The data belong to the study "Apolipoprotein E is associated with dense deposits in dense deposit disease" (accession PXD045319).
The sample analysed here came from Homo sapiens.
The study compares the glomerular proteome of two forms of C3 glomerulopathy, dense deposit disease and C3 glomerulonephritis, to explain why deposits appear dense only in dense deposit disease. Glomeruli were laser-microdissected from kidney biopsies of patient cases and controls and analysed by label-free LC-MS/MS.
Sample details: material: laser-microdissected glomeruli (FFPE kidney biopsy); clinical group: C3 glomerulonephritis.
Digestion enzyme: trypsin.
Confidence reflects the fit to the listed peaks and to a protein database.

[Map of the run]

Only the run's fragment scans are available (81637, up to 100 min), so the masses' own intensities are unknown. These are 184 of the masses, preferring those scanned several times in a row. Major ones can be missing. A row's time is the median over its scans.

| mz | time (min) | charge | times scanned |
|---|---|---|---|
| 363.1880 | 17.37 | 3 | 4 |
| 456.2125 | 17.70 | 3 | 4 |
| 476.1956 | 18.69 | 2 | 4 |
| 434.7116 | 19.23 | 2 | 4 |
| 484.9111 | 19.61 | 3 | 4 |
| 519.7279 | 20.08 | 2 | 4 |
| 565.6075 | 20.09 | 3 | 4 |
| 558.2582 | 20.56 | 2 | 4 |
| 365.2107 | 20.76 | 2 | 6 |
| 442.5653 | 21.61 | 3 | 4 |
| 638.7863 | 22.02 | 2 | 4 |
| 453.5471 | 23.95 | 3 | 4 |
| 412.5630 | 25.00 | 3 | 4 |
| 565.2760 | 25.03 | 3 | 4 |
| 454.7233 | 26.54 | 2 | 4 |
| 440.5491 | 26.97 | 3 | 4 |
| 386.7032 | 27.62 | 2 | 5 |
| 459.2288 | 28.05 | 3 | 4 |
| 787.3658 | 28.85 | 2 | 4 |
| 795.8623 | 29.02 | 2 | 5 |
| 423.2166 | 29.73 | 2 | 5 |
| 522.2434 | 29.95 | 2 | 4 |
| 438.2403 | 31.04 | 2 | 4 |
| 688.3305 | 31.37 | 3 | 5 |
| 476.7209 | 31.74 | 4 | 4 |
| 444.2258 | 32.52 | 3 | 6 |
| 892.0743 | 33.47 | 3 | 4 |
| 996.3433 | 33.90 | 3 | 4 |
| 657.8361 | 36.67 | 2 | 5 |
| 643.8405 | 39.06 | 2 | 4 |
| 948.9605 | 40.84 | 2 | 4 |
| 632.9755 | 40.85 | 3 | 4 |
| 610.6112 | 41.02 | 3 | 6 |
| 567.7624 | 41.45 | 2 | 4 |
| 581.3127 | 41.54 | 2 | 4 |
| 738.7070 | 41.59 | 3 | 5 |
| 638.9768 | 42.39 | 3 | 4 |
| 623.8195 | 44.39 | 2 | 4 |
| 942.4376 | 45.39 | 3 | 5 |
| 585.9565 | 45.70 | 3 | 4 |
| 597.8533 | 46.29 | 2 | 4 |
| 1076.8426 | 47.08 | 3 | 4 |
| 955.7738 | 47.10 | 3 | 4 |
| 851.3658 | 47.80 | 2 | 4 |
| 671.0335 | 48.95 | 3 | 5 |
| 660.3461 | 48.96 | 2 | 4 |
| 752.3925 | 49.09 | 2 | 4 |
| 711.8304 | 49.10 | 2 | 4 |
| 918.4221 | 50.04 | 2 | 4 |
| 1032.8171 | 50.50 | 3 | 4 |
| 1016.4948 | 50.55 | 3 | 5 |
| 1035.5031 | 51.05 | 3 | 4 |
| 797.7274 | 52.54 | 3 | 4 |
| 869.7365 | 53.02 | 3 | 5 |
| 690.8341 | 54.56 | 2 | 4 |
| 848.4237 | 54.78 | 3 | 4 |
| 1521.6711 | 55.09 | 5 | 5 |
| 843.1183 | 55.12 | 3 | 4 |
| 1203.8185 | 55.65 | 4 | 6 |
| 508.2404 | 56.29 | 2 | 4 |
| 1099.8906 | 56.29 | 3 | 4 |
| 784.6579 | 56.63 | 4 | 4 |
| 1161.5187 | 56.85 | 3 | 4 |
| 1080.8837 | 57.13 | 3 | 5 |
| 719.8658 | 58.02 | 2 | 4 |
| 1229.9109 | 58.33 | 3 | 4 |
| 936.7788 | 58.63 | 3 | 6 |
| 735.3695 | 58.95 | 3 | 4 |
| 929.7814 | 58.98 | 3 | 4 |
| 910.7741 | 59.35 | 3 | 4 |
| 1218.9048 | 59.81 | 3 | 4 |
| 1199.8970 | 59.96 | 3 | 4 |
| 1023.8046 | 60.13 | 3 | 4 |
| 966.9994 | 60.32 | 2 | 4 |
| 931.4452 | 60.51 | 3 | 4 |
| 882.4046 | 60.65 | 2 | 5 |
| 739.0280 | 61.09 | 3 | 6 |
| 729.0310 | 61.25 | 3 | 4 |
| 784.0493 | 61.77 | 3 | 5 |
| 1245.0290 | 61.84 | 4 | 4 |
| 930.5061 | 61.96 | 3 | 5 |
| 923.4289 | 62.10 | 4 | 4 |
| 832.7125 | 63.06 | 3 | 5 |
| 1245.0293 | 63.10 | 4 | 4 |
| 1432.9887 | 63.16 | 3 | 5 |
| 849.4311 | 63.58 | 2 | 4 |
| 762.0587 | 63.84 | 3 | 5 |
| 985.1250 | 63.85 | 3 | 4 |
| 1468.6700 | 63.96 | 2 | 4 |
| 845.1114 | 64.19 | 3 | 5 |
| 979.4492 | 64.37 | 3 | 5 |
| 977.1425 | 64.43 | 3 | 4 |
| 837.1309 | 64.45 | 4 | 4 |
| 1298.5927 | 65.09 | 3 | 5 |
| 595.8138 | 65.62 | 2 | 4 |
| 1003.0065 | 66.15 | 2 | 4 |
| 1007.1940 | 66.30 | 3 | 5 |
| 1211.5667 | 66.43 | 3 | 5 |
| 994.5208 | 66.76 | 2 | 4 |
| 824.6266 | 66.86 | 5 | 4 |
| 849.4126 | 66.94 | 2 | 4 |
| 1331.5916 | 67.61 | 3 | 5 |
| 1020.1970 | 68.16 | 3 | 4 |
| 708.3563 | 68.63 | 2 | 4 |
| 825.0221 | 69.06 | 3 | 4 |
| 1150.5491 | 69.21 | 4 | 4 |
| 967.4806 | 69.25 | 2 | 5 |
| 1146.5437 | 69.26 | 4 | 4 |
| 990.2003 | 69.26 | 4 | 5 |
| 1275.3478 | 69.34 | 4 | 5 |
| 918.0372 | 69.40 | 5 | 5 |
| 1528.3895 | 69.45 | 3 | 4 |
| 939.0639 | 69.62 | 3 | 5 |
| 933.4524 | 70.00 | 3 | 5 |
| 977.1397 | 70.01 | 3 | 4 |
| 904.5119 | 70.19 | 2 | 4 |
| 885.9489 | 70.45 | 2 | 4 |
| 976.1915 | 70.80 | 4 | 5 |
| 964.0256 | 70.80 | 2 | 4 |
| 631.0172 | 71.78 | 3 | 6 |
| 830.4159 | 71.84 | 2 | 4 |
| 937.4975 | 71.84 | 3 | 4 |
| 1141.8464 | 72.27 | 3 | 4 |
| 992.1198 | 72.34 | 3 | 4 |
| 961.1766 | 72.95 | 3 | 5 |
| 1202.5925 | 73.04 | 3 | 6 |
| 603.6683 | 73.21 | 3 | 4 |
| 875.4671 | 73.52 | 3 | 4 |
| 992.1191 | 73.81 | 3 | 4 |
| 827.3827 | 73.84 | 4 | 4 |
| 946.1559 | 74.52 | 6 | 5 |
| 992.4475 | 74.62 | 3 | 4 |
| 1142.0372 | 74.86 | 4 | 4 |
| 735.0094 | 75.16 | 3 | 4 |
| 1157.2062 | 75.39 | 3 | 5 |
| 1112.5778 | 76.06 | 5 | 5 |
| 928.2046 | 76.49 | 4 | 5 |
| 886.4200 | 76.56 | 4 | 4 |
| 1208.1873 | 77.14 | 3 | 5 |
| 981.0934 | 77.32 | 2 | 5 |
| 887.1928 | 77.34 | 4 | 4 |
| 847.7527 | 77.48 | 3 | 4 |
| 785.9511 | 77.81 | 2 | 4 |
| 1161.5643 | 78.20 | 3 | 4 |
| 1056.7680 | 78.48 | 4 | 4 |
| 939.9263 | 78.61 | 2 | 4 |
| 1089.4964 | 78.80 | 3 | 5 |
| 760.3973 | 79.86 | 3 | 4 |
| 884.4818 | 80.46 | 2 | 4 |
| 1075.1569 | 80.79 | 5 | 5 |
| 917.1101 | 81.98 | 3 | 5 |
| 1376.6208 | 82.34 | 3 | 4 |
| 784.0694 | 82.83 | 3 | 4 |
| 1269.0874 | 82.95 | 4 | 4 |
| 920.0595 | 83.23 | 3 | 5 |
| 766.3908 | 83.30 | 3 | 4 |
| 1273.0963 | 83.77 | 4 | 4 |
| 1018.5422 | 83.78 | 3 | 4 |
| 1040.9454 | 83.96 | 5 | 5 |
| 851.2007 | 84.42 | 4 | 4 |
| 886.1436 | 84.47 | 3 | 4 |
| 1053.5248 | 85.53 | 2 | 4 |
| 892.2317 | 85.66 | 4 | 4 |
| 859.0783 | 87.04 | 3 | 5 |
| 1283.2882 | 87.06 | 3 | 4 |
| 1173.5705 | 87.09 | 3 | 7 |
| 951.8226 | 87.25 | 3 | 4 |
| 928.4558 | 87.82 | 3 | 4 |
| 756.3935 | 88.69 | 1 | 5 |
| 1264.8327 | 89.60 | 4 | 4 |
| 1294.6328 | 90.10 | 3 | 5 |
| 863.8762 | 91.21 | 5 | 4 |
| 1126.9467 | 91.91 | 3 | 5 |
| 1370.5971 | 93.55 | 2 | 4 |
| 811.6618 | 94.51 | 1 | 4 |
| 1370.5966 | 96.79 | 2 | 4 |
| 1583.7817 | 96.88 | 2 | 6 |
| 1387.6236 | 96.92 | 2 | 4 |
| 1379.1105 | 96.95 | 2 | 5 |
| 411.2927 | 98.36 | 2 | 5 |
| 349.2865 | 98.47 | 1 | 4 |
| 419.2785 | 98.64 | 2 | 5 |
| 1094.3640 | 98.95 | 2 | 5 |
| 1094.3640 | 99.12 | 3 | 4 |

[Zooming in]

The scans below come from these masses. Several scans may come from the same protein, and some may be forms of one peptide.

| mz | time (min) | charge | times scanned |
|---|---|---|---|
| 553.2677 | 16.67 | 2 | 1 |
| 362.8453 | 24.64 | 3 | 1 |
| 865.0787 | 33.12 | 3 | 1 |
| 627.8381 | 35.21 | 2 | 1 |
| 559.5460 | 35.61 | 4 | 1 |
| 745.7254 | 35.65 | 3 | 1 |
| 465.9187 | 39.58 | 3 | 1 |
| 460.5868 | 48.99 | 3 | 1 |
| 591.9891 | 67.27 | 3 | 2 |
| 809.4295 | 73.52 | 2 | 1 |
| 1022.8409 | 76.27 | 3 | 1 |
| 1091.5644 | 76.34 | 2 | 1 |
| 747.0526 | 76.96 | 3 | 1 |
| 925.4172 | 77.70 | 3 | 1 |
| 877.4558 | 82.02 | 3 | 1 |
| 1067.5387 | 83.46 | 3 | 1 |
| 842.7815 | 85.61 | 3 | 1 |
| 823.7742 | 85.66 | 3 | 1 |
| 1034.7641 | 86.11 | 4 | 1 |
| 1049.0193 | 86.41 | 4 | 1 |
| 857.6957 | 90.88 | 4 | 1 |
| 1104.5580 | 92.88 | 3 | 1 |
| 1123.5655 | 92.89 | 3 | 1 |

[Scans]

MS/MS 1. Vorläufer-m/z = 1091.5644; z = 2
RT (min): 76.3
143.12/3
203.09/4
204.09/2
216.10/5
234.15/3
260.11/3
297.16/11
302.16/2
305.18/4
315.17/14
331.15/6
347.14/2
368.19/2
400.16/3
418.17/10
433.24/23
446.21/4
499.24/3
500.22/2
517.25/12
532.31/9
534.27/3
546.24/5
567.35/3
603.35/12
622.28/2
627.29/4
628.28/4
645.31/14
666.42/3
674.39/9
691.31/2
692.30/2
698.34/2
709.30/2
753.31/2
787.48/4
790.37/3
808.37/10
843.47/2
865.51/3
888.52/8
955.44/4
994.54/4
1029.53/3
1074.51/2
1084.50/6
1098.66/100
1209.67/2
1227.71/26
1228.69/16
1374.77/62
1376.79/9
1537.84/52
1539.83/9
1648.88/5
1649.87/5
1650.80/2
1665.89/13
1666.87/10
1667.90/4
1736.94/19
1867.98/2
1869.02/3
Fragment annotation:
234.15,y2+
305.18,y3+
433.24,y5+
532.31,y6+
603.35,y7+
674.39,y8+
787.48,y9+
888.52,y10+
1098.66,y12+
1227.71,y13+
1374.77,y14+
1537.84,y15+
1665.89,y16+
1736.94,y17+
1867.98,y18+
315.17,b3+
446.21,b4+
517.25,b5+
645.31,b6+
808.37,b7+
955.44,b8+
1648.88,y16-NH3+
297.16,b3-H2O+
499.24,b5-H2O+
500.22,b5-NH3+
627.29,b6-H2O+
628.28,b6-NH3+
790.37,b7-H2O+
203.09,MA internal
216.10,SQ internal
260.11,QM internal
331.15,QMA internal
347.14,SQM internal
Interpretation: VSQMAQYFEPLTLAAVGAASK
Assignment confidence: high, 99%
Protein: Talin-1 (TLN1, Q9Y490)

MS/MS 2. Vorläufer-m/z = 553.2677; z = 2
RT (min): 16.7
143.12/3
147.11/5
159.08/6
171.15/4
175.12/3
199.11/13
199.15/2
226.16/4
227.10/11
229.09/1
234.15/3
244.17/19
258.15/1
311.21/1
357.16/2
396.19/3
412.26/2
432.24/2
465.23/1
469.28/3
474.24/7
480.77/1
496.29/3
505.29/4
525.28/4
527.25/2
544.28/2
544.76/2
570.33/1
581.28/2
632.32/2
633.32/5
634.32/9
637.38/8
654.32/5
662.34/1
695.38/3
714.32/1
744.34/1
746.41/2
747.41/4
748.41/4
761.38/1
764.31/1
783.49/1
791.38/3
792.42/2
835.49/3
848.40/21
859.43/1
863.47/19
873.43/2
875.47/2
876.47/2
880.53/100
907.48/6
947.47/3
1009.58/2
Fragment annotation:
147.11,y1+
234.15,y2+
525.28,y4+
654.32,y5+
791.38,y6+
396.19,y6++
848.40,y7+
947.47,y8+
474.24,y8++
159.08,b2+
258.15,b3+
581.28,b6+
744.34,b7+
465.23,y8-H2O++
544.28,precursor-H2O++
544.76,precursor-NH3++
Interpretation: SAVGHEYQSK
Assignment confidence: high, 99%
Protein: Src substrate cortactin (CTTN, Q14247)

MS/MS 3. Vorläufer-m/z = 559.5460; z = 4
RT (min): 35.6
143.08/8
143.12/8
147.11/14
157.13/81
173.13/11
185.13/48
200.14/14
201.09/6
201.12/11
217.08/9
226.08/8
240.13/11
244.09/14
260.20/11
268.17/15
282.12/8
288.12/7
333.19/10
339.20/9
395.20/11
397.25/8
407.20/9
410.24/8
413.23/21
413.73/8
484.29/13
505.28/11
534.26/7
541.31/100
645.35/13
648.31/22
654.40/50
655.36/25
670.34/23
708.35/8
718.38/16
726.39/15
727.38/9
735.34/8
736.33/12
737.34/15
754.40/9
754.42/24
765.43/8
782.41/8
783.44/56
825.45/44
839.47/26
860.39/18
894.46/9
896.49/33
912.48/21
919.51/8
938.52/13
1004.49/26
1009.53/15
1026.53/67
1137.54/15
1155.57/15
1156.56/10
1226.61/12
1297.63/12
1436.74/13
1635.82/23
Fragment annotation:
147.11,y1+
260.20,y2+
397.25,y3+
484.29,y4+
541.31,y5+
654.40,y6+
783.44,y7+
912.48,y8+
1026.53,y9+
1155.57,y10+
1226.61,y11+
1297.63,y12+
1635.82,y16+
185.13,b2+
839.47,b9+
938.52,b10+
505.28,b11++
765.43,y7-H2O+
894.46,y8-H2O+
1137.54,y10-H2O+
157.13,a2+
143.08,AA internal
200.14,AK internal
201.09,EA internal
217.08,SE internal
226.08,EN-H2O internal
240.13,PAA internal
244.09,EN internal
282.12,GSH internal
288.12,ASE internal
339.20,PAAV internal
395.20,IGSH internal
Interpretation: LASEAKPAAVAAENEEIGSHIK
Assignment confidence: high, 99%
Protein: Talin-1 (TLN1, Q9Y490)

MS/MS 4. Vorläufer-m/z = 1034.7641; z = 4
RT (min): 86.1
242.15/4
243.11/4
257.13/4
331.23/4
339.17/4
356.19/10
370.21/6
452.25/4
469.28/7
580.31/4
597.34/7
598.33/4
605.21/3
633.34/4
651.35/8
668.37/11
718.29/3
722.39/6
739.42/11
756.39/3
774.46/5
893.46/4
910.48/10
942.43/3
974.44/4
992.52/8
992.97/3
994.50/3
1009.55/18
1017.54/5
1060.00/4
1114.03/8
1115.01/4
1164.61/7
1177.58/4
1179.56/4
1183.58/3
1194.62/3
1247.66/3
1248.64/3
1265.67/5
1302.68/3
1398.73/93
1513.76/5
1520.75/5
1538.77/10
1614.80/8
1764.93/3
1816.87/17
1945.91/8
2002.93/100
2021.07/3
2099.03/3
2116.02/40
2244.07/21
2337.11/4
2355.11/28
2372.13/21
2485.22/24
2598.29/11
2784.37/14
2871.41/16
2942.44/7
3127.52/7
Fragment annotation:
331.23,y3+
774.46,y7+
1017.54,y9+
1164.61,y10+
1398.73,y12+
1513.76,y13+
1614.80,y14+
1816.87,y16+
1945.91,y17+
2002.93,y18+
2116.02,y19+
2244.07,y20+
2372.13,y21+
2485.22,y22+
2598.29,y23+
2784.37,y25+
2871.41,y26+
2942.44,y27+
3127.52,y29+
243.11,b2+
356.19,b3+
469.28,b4+
597.34,b5+
668.37,b6+
739.42,b7+
910.48,b9+
1009.55,b10+
1194.62,b12+
1265.67,b13+
1538.77,b16+
1764.93,b18+
2021.07,b20+
992.97,y18-H2O++
1114.03,y20-NH3++
2355.11,y21-NH3+
1177.58,y21-H2O++
339.17,b3-NH3+
452.25,b4-NH3+
580.31,b5-NH3+
651.35,b6-NH3+
722.39,b7-NH3+
893.46,b9-NH3+
992.52,b10-NH3+
1247.66,b13-H2O+
1248.64,b13-NH3+
1520.75,b16-H2O+
242.15,LQ internal
257.13,QQ internal
370.21,LQQ internal
Interpretation: QNLLQAAGNVGQASGELLQQIGESDTDPHFQDALMQLAK
Assignment confidence: high, 99%
Protein: Talin-1 (TLN1, Q9Y490)

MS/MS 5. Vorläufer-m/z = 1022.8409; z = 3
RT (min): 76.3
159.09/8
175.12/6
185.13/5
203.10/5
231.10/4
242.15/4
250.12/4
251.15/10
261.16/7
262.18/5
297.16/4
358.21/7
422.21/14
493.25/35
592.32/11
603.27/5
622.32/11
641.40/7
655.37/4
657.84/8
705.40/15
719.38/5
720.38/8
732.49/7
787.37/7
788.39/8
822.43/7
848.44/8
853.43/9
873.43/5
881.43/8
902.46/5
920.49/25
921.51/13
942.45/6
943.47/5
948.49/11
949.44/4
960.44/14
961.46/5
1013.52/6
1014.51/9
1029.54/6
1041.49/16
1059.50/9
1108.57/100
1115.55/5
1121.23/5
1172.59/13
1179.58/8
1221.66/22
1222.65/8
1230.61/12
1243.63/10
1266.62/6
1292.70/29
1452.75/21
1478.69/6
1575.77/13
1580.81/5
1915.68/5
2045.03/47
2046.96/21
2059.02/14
Fragment annotation:
422.21,y3+
493.25,y4+
592.32,y5+
705.40,y6+
920.49,y8+
1108.57,y10+
1221.66,y11+
1292.70,y12+
1452.75,y13+
1580.81,y14+
231.10,b2+
603.27,b6+
960.44,b9+
1059.50,b10+
1172.59,b11+
1243.63,b12+
1041.49,b10-H2O+
203.10,a2+
185.13,IA internal
242.15,LQ internal
Interpretation: TEDSGLQTQVIAAATQC[+57.0215]ALSTSQLVAC[+71.0371]TK
Assignment confidence: medium, 75%
Protein: Talin-1 (TLN1, Q9Y490), if the peptide is right

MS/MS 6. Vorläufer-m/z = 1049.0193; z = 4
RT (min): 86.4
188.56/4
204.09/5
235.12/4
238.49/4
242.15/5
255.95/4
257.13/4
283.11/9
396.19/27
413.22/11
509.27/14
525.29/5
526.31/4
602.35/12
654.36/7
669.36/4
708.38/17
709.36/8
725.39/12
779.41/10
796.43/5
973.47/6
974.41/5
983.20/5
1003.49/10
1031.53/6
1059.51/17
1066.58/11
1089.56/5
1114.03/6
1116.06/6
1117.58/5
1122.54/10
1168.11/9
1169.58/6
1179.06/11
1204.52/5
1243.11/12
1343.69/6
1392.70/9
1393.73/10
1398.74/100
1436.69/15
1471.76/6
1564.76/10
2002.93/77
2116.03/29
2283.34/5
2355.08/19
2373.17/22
Fragment annotation:
509.27,y9++
1398.74,y12+
973.47,y17++
2002.93,y18+
2116.03,y19+
1122.54,y20++
1243.11,y22++
1392.70,y25++
413.22,b3+
526.31,b4+
654.36,b5+
725.39,b6+
796.43,b7+
1066.58,b10+
1114.03,y20-NH3++
2355.08,y21-NH3+
283.11,b2-NH3+
396.19,b3-NH3+
708.38,b6-NH3+
779.41,b7-NH3+
235.12,PH internal
242.15,LQ internal
257.13,QQ internal
Interpretation: [+57.0215]-QNLLQAAGNVGQASGELLQQIGESDTDPHFQDALMQLAK
Assignment confidence: very low, 30%
Protein: Talin-1 (TLN1, Q9Y490), if the peptide is right

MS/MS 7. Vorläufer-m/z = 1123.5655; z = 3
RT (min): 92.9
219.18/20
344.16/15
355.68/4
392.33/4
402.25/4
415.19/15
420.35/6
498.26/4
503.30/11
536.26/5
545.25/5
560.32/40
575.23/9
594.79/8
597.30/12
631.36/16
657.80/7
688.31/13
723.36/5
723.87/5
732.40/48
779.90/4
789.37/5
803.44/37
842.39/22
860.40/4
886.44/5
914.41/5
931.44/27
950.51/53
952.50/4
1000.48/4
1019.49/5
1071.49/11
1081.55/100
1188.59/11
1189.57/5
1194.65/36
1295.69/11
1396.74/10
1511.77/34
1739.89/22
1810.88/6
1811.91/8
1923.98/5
Fragment annotation:
402.25,y3+
503.30,y4+
560.32,y5+
631.36,y6+
732.40,y7+
803.44,y8+
950.51,y9+
1081.55,y10+
1194.65,y11+
1295.69,y12+
1396.74,y13+
1511.77,y14+
1739.89,y16+
1810.88,y17+
1923.98,y18+
344.16,b3+
415.19,b4+
575.23,b5+
688.31,b6+
789.37,b7+
860.40,b8+
931.44,b9+
1188.59,b12+
842.39,b8-H2O+
914.41,b9-NH3+
1000.48,b10-H2O+
1071.49,b11-H2O+
Interpretation: [+57.0215]-GTQAC[+57.0215]ITAASAVSGIIADLDTTIMFATAGTLNR
Assignment confidence: low, 55%
Protein: Talin-1 (TLN1, Q9Y490), if the peptide is right

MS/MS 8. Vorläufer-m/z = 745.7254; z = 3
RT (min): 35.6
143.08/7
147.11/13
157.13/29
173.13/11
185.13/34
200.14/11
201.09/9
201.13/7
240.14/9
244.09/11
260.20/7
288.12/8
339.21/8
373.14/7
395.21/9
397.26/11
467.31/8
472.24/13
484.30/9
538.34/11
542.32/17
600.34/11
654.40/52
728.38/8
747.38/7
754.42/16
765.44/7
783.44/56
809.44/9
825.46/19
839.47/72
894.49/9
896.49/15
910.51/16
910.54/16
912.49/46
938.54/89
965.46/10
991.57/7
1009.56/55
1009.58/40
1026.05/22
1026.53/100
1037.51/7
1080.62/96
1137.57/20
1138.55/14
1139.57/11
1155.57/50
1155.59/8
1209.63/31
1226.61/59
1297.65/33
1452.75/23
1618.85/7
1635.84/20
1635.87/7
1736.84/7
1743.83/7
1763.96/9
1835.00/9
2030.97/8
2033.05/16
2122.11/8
Same neutral mass as scan 3, in a different charge state and at about the same time. The peaks in common include that scan's y6+, y7+, y8+, y9+, y10+, y11+, y12+ and y16+.
Fragment annotation:
147.11,y1+
260.20,y2+
397.26,y3+
484.30,y4+
654.40,y6+
783.44,y7+
912.49,y8+
1026.53,y9+
1155.57,y10+
1226.61,y11+
1297.65,y12+
1635.84,y16+
1763.96,y17+
1835.00,y18+
1026.05,y20++
2122.11,y21+
185.13,b2+
472.24,b5+
600.34,b6+
839.47,b9+
938.54,b10+
1009.56,b11+
1080.62,b12+
1452.75,b15+
765.44,y7-H2O+
894.49,y8-H2O+
1137.57,y10-H2O+
1138.55,y10-NH3+
2033.05,y20-H2O+
991.57,b11-H2O+
157.13,a2+
143.08,AA internal
200.14,AK internal
201.09,EA internal
240.14,PAA internal
244.09,EN internal
288.12,ASE internal
339.21,PAAV internal
395.21,IGSH internal
Interpretation: LASEAKPAAVAAENEEIGSHIK
Assignment confidence: high, 99%
Protein: Talin-1 (TLN1, Q9Y490)

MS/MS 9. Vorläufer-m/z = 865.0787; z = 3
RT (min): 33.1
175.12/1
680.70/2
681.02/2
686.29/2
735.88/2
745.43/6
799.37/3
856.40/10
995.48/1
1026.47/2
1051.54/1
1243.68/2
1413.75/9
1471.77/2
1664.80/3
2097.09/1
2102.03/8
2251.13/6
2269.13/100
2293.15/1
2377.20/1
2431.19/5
Fragment annotation: none
Interpretation: unidentified

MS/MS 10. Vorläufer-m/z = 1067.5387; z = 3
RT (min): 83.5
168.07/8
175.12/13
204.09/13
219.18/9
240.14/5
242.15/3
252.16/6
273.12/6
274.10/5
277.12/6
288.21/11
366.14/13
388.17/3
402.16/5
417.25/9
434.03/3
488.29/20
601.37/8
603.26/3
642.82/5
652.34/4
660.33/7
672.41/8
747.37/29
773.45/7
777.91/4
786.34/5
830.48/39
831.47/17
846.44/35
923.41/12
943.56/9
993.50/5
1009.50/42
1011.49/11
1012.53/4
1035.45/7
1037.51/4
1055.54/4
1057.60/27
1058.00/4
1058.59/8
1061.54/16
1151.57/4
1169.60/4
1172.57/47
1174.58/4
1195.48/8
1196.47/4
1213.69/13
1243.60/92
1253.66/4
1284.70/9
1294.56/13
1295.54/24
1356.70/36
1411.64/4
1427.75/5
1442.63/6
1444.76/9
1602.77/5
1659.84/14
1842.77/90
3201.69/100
Fragment annotation:
175.12,y1+
288.21,y2+
417.25,y3+
488.29,y4+
601.37,y5+
672.41,y6+
773.45,y7+
830.48,y8+
943.56,y9+
1057.60,y10+
1213.69,y11+
1284.70,y12+
1444.76,y13+
1659.84,y15+
1011.49,b10+
1169.60,b12+
1427.75,y13-NH3+
777.91,y14-H2O++
1243.60,y23-H2O++
240.14,b3-H2O+
993.50,b10-H2O+
1151.57,b12-H2O+
1411.64,b14-NH3+
1061.54,precursor-H2O+++
388.17,C[+57.0215]AK[+27.9949] internal
Interpretation: ASVPTIQDQASAMQLSQC[+57.0215]AK[+27.9949]NLGTALAELR
Assignment confidence: fairly high, 90%
Protein: Talin-1 (TLN1, Q9Y490)

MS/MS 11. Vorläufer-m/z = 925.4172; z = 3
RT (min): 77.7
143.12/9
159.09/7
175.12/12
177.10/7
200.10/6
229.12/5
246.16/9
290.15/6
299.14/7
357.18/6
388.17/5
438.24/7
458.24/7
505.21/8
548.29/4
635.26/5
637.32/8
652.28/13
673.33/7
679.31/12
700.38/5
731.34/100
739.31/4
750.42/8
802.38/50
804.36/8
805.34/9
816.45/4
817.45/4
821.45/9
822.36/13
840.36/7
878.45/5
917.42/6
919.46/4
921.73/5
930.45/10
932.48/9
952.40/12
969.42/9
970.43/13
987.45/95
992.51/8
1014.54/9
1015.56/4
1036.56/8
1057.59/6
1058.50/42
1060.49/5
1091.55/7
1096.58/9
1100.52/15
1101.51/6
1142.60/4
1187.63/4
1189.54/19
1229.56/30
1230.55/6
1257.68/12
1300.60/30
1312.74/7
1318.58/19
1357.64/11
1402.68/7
Fragment annotation:
175.12,y1+
290.15,y2+
731.34,y6+
802.38,y7+
930.45,y8+
987.45,y9+
1058.50,y10+
1189.54,y11+
1318.58,y12+
505.21,b4+
652.28,b5+
739.31,b6+
840.36,b7+
1100.52,b9+
1229.56,b10+
1300.60,b11+
1357.64,b12+
970.43,y9-NH3+
635.26,b5-NH3+
822.36,b7-H2O+
969.42,b8-H2O+
177.10,a1+
200.10,QA internal
357.18,EAGV internal
388.17,MAGQ internal
Interpretation: [+57.0215]-FGQDFSTFLEAGVEMAGQAPSQEDR
Assignment confidence: low, 50%
Close rivals: FGQD[+57.0215]FSTFLEAGVEMAGQAPSQEDR, very low, 5%
Protein: Talin-1 (TLN1, Q9Y490), if the peptide is right

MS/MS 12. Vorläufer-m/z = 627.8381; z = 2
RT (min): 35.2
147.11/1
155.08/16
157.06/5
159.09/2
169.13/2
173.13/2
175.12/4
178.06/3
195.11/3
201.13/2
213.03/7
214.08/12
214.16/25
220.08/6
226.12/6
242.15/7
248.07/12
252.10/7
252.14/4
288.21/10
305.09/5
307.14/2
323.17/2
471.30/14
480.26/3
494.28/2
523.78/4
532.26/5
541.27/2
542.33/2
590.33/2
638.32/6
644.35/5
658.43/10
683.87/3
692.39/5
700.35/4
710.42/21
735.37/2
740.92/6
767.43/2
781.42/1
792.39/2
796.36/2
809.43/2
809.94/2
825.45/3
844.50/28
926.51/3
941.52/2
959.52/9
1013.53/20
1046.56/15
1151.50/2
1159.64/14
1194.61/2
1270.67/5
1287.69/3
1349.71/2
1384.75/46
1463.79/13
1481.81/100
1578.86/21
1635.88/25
Fragment annotation:
147.11,y1+
471.30,y4+
542.33,y5+
710.42,y7+
825.45,y8+
926.51,y9+
1013.53,y10+
242.15,b2+
214.16,a2+
Interpretation: [+57.0215]-ALSTDPAAPNLK
Assignment confidence: medium, 75%
Protein: Talin-1 (TLN1, Q9Y490), if the peptide is right

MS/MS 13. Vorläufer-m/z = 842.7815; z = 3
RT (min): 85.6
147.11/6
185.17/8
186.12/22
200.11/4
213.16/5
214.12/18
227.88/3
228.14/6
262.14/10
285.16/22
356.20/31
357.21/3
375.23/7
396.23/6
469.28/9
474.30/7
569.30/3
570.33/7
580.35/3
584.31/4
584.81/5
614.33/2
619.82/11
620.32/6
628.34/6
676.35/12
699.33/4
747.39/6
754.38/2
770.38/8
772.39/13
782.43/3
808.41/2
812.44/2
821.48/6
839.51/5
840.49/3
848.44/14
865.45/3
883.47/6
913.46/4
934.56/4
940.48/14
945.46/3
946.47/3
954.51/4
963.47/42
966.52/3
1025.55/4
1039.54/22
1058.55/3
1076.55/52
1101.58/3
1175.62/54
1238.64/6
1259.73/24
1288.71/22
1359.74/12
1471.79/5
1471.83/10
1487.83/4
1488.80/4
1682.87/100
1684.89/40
Fragment annotation:
147.11,y1+
262.14,y2+
375.23,y3+
474.30,y4+
676.35,y6+
747.39,y7+
848.44,y8+
963.47,y9+
1076.55,y10+
1175.62,y11+
1288.71,y12+
1359.74,y13+
214.12,b2+
285.16,b3+
356.20,b4+
469.28,b5+
570.33,b6+
772.39,b8+
940.48,b10+
1039.54,b11+
1238.64,b13+
945.46,y9-H2O+
1058.55,y10-H2O+
754.38,b8-H2O+
186.12,a2+
185.17,IV-CO internal
200.11,QA internal
213.16,IV internal
228.14,VQ internal
396.23,PAVQ internal
580.35,PAVQAI internal
Interpretation: [+57.0215]-GVAALTSDPAVQAIVLDTASDVLDK
Assignment confidence: medium, 70%
Protein: Talin-1 (TLN1, Q9Y490), if the peptide is right

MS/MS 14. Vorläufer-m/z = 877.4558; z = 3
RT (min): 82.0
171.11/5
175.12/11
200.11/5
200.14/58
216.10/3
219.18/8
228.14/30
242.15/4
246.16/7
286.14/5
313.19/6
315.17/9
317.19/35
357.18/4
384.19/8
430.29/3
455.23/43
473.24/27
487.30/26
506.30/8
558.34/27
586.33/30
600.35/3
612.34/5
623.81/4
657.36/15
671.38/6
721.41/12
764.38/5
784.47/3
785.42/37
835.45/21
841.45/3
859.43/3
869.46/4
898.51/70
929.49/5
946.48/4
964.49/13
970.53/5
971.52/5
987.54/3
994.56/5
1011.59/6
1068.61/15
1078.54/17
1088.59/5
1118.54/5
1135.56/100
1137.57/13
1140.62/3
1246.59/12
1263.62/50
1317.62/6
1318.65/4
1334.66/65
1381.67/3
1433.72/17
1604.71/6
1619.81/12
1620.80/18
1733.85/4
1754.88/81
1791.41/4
Fragment annotation:
175.12,y1+
246.16,y2+
317.19,y3+
487.30,y5+
558.34,y6+
721.41,y7+
835.45,y8+
964.49,y9+
1078.54,y10+
1135.56,y11+
1263.62,y12+
1334.66,y13+
1433.72,y14+
1619.81,y16+
228.14,b2+
315.17,b3+
473.24,b5+
586.33,b6+
657.36,b7+
785.42,b8+
898.51,b9+
1011.59,b10+
1068.61,b11+
946.48,y9-H2O+
1118.54,y11-NH3+
1246.59,y12-NH3+
1317.62,y13-NH3+
384.19,b4-H2O+
455.23,b5-H2O+
994.56,b10-NH3+
200.14,a2+
171.11,LG internal
200.11,AQ internal
242.15,QL internal
286.14,GEV internal
313.19,IAQ internal
357.18,GEVA internal
1620.80,y16+ isotope
Interpretation: [+57.0215]-AVSSAIAQLLGEVAQGNENYAGIAAR
Assignment confidence: medium, 70%
Protein: Talin-1 (TLN1, Q9Y490), if the peptide is right

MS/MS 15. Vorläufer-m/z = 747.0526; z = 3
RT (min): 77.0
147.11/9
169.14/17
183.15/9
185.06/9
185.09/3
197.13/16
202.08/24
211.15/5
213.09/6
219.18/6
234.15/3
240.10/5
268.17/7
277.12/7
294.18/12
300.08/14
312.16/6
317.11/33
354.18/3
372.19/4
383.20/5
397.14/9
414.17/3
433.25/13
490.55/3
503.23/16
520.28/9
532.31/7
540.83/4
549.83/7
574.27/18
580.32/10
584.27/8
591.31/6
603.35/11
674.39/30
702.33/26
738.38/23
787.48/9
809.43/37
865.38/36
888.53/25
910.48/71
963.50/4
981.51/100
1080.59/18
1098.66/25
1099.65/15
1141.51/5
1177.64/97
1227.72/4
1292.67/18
Compared with scan 1, this peptide measures about 57.02 Da heavier. Recurring here: scan 1's y5+, y6+, y7+, y8+, y9+, y10+, y12+ and y13+. Moved by the same mass: that scan's b3+ to 372.19, b4+ to 503.23, b5+ to 574.27, b6+ to 702.33, b7+ to 865.38.
Fragment annotation:
147.11,y1+
234.15,y2+
433.25,y5+
532.31,y6+
603.35,y7+
674.39,y8+
787.48,y9+
888.53,y10+
1098.66,y12+
549.83,y12++
1227.72,y13+
372.19,b3+
503.23,b4+
574.27,b5+
702.33,b6+
865.38,b7+
1141.51,b9+
540.83,y12-H2O++
354.18,b3-H2O+
Interpretation: [+57.0215]-VSQMAQYFEPLTLAAVGAASK
Assignment confidence: medium, 75%
Protein: Talin-1 (TLN1, Q9Y490), if the peptide is right

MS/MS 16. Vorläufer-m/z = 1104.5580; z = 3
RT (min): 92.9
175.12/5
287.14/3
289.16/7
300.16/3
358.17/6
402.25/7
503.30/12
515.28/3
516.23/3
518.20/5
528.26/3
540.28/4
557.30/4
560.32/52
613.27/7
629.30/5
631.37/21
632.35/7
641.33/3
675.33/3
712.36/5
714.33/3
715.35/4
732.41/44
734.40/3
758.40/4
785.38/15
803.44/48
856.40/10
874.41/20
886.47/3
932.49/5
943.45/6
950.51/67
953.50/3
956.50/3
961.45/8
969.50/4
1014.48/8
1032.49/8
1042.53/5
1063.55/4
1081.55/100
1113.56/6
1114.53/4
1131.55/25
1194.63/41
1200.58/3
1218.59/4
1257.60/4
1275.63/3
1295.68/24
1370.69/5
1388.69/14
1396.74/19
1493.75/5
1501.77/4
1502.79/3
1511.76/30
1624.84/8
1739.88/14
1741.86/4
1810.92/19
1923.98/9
Fragment annotation:
175.12,y1+
289.16,y2+
402.25,y3+
503.30,y4+
560.32,y5+
732.41,y7+
803.44,y8+
950.51,y9+
1081.55,y10+
1194.63,y11+
1295.68,y12+
1396.74,y13+
1511.76,y14+
1624.84,y15+
1739.88,y16+
1810.92,y17+
1923.98,y18+
287.14,b3+
358.17,b4+
518.20,b5+
874.41,b9+
961.45,b10+
1032.49,b11+
1131.55,b12+
1218.59,b13+
1275.63,b14+
1388.69,b15+
1501.77,b16+
932.49,y9-H2O+
1063.55,y10-H2O+
1493.75,y14-H2O+
953.50,y18-H2O++
613.27,b6-H2O+
714.33,b7-H2O+
785.38,b8-H2O+
856.40,b9-H2O+
943.45,b10-H2O+
1014.48,b11-H2O+
1113.56,b12-H2O+
1114.53,b12-NH3+
1200.58,b13-H2O+
1257.60,b14-H2O+
1370.69,b15-H2O+
300.16,IAD internal
Interpretation: GTQAC[+57.0215]ITAASAVSGIIADLDTTIMFATAGTLNR
Assignment confidence: high, 99%
Protein: Talin-1 (TLN1, Q9Y490)

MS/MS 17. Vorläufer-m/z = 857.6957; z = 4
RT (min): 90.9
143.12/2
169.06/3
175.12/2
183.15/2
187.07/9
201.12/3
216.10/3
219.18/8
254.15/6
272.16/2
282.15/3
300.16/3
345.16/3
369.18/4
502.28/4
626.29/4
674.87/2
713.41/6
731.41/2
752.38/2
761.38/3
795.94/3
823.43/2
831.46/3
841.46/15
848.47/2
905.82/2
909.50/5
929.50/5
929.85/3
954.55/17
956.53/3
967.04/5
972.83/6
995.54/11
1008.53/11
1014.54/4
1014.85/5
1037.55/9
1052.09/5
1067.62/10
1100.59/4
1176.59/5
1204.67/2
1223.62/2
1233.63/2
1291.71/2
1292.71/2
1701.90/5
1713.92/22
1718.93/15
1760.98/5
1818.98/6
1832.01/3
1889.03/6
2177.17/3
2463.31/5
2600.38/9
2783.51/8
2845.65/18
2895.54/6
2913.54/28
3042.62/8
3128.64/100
Fragment annotation:
175.12,y1+
502.28,y5+
841.46,y8+
954.55,y9+
1067.62,y10+
674.87,y12++
731.41,y13++
795.94,y14++
1718.93,y15+
909.50,y16++
1889.03,y17+
995.54,y18++
1052.09,y19++
2463.31,y22+
2600.38,y23+
2913.54,y26+
1014.54,y27+++
3128.64,y28+
187.07,b2+
300.16,b3+
1701.90,y15-NH3+
2895.54,y26-H2O+
169.06,b2-H2O+
282.15,b3-H2O+
369.18,b4-H2O+
761.38,b14-H2O++
272.16,a3+
201.12,IS internal
216.10,SQ internal
Interpretation: EGISQEALHTQMLTAVQEISH[+57.0215]LIEPLANAAR
Assignment confidence: medium, 65%
Protein: Talin-1 (TLN1, Q9Y490), if the peptide is right

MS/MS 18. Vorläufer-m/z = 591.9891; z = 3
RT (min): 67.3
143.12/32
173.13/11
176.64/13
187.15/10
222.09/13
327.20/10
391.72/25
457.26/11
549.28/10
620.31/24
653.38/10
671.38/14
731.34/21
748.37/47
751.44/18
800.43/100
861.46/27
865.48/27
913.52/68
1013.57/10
Fragment annotation:
549.28,y5+
620.31,y6+
748.37,y7+
861.46,y8+
671.38,b7+
800.43,b8+
913.52,b9+
457.26,b9++
731.34,y7-NH3+
653.38,b7-H2O+
327.20,b7-H2O++
391.72,b8-H2O++
Interpretation: RVAGSVTELIQAAEAMK
Assignment confidence: fairly high, 90%
Protein: Talin-1 (TLN1, Q9Y490)

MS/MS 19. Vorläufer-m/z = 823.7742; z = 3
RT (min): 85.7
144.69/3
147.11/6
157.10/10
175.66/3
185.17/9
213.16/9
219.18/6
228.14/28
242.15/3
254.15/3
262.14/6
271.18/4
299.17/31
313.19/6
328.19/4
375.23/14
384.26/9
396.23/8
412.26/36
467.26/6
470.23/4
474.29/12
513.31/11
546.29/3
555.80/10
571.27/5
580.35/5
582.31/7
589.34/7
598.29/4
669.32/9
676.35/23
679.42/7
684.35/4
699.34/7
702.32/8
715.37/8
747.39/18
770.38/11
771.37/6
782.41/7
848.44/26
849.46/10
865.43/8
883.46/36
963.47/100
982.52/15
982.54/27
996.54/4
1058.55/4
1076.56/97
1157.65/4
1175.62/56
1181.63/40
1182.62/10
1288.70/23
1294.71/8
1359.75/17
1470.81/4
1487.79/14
Fragment annotation:
147.11,y1+
262.14,y2+
375.23,y3+
474.29,y4+
676.35,y6+
747.39,y7+
848.44,y8+
963.47,y9+
1076.56,y10+
1175.62,y11+
1288.70,y12+
1359.75,y13+
157.10,b2+
228.14,b3+
299.17,b4+
412.26,b5+
513.31,b6+
715.37,b8+
883.46,b10+
982.52,b11+
1181.63,b13+
1294.71,b14+
1058.55,y10-H2O+
271.18,a4+
384.26,a5+
185.17,IV-CO internal
213.16,IV internal
242.15,VAA internal
313.19,QAI internal
328.19,VLD internal
396.23,PAVQ internal
467.26,PAVQA internal
580.35,PAVQAI internal
Interpretation: GVAALTSDPAVQAIVLDTASDVLDK
Assignment confidence: high, 99%
Protein: Talin-1 (TLN1, Q9Y490)

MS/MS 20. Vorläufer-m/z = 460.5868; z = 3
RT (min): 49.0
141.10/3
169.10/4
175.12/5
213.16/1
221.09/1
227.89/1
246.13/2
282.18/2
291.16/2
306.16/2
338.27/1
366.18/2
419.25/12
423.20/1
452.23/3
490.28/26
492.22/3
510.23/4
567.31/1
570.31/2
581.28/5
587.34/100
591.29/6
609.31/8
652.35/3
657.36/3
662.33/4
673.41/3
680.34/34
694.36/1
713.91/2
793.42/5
Fragment annotation:
175.12,y1+
306.16,y2+
419.25,y3+
490.28,y4+
587.34,y5+
366.18,b3+
423.20,b4+
510.23,b5+
609.31,b6+
680.34,b7+
793.42,b8+
570.31,y5-NH3+
492.22,b5-H2O+
591.29,b6-H2O+
662.33,b7-H2O+
652.35,a7+
141.10,PA-CO internal
169.10,PA internal
282.18,ALP internal
Interpretation: VEHGSVALPAIMR
Assignment confidence: high, 99%
Protein: Talin-1 (TLN1, Q9Y490)

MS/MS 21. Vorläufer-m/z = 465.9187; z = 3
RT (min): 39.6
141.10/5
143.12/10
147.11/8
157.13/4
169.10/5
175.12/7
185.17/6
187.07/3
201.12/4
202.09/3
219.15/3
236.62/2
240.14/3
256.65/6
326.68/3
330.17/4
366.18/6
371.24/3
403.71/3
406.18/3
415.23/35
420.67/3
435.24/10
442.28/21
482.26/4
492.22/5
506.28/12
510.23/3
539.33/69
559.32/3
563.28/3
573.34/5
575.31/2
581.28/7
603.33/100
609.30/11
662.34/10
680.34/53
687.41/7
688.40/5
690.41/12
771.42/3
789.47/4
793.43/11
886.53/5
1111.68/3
Against scan 20, this peptide measures about 16.00 Da heavier. Shared peaks include scan 20's b3+, b5+, b6+, b7+, b8+ and y1+. Moved by the same mass: that scan's y3+ to 435.24, y4+ to 506.28, y5+ to 603.33.
Fragment annotation:
175.12,y1+
435.24,y3+
506.28,y4+
603.33,y5+
886.53,y8+
366.18,b3+
510.23,b5+
609.30,b6+
680.34,b7+
793.43,b8+
371.24,y3-CH4SO+
442.28,y4-CH4SO+
539.33,y5-CH4SO+
575.31,y11-H2O++
492.22,b5-H2O+
662.34,b7-H2O+
201.12,a2+
141.10,PA-CO internal
169.10,PA internal
Interpretation: VEHGSVALPAIM[+15.9949]R
Assignment confidence: high, 99%
Protein: Talin-1 (TLN1, Q9Y490)

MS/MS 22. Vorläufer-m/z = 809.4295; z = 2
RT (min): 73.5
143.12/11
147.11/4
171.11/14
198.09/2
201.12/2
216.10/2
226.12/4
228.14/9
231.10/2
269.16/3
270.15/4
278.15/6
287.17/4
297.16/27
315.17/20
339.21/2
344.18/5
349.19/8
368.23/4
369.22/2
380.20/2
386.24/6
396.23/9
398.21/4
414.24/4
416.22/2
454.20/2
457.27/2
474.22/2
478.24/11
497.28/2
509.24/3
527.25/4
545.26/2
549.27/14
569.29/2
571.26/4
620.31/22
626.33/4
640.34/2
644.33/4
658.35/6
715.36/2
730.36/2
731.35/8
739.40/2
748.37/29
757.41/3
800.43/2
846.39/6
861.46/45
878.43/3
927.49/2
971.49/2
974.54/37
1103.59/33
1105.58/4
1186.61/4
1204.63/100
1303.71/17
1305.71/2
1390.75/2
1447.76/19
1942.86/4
Relative to scan 18, the neutral mass is about 156.10 Da lighter. Shared peaks include that scan's y5+, y6+, y7+ and y8+. Shifted by that mass: that scan's b8+ to 644.33 (b7+ here), b9+ to 757.41 (b8+ here).
Fragment annotation:
147.11,y1+
278.15,y2+
349.19,y3+
478.24,y4+
549.27,y5+
620.31,y6+
748.37,y7+
861.46,y8+
974.54,y9+
1103.59,y10+
1204.63,y11+
1303.71,y12+
1447.76,y14+
171.11,b2+
228.14,b3+
315.17,b4+
414.24,b5+
644.33,b7+
757.41,b8+
730.36,y7-H2O+
731.35,y7-NH3+
297.16,b4-H2O+
396.23,b5-H2O+
497.28,b6-H2O+
739.40,b8-H2O+
143.12,a2+
287.17,a4+
386.24,a5+
800.43,precursor-H2O++
198.09,AGS-H2O internal
201.12,VT internal
216.10,AGS internal
231.10,TE internal
344.18,TEL internal
457.27,TELI internal
Interpretation: VAGSVTELIQAAEAMK
Assignment confidence: high, 99%
Protein: Talin-1 (TLN1, Q9Y490)

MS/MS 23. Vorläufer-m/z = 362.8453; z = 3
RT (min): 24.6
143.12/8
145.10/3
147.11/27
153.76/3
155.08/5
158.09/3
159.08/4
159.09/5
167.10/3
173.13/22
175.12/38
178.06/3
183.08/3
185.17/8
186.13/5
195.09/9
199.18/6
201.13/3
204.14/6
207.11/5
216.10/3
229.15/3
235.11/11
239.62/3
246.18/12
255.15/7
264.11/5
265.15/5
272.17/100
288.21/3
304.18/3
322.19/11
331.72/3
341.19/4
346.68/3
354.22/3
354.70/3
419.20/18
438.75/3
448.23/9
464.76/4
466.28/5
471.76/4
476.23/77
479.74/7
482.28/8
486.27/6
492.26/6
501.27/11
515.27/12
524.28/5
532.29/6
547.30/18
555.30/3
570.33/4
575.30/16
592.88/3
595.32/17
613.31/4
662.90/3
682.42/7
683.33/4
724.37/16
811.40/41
Fragment annotation:
175.12,y1+
466.28,y3+
595.32,y4+
724.37,y5+
811.40,y6+
479.74,y7++
158.09,y1-NH3+
Interpretation: GAFSEEYKR
Assignment confidence: high, 98%
Protein: 2',3'-cyclic-nucleotide 3'-phosphodiesterase (CNP, P09543)

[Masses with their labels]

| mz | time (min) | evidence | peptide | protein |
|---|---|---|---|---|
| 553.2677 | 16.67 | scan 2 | SAVGHEYQSK | CTTN |
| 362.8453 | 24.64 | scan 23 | GAFSEEYKR | CNP |
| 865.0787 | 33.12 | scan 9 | unassigned | - |
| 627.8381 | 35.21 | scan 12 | [+57.0215]-ALSTDPAAPNLK (uncertain) | TLN1, if the peptide is right |
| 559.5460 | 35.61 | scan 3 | LASEAKPAAVAAENEEIGSHIK | TLN1 |
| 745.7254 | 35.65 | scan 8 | LASEAKPAAVAAENEEIGSHIK | TLN1 |
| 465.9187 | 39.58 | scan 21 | VEHGSVALPAIM[+15.9949]R | TLN1 |
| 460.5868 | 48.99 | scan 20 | VEHGSVALPAIMR | TLN1 |
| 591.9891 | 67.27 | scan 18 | RVAGSVTELIQAAEAMK | TLN1 |
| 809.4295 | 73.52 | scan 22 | VAGSVTELIQAAEAMK | TLN1 |
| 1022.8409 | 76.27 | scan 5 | TEDSGLQTQVIAAATQC[+57.0215]ALSTSQLVAC[+71.0371]TK (uncertain) | TLN1, if the peptide is right |
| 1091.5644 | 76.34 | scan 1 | VSQMAQYFEPLTLAAVGAASK | TLN1 |
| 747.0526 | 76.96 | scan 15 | [+57.0215]-VSQMAQYFEPLTLAAVGAASK (uncertain) | TLN1, if the peptide is right |
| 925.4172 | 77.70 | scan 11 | [+57.0215]-FGQDFSTFLEAGVEMAGQAPSQEDR (only a guess) | TLN1, if the peptide is right |
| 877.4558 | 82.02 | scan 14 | [+57.0215]-AVSSAIAQLLGEVAQGNENYAGIAAR (uncertain) | TLN1, if the peptide is right |
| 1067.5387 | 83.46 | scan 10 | ASVPTIQDQASAMQLSQC[+57.0215]AK[+27.9949]NLGTALAELR | TLN1 |
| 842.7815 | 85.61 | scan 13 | [+57.0215]-GVAALTSDPAVQAIVLDTASDVLDK (uncertain) | TLN1, if the peptide is right |
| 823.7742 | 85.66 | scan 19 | GVAALTSDPAVQAIVLDTASDVLDK | TLN1 |
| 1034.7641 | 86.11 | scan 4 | QNLLQAAGNVGQASGELLQQIGESDTDPHFQDALMQLAK | TLN1 |
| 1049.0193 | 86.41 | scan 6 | [+57.0215]-QNLLQAAGNVGQASGELLQQIGESDTDPHFQDALMQLAK (only a guess) | TLN1, if the peptide is right |
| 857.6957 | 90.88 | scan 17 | EGISQEALHTQMLTAVQEISH[+57.0215]LIEPLANAAR (uncertain) | TLN1, if the peptide is right |
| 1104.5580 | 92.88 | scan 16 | GTQAC[+57.0215]ITAASAVSGIIADLDTTIMFATAGTLNR | TLN1 |
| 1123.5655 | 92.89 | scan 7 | [+57.0215]-GTQAC[+57.0215]ITAASAVSGIIADLDTTIMFATAGTLNR (uncertain) | TLN1, if the peptide is right |

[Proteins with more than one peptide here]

- Scans 1, 3, 4, 8, 10, 16, 18, 19, 20, 21 and 22: 9 peptides of Talin-1 (TLN1, Q9Y490). These scans cover residues 442-454, 635-673, 1006-1035, 1137-1161, 1731-1751, 1896-1917, 1974-2006 and 2275-2291 of its 2541 residues. Scans 5, 6, 7, 11, 12, 13, 14, 15 and 17 may belong here too.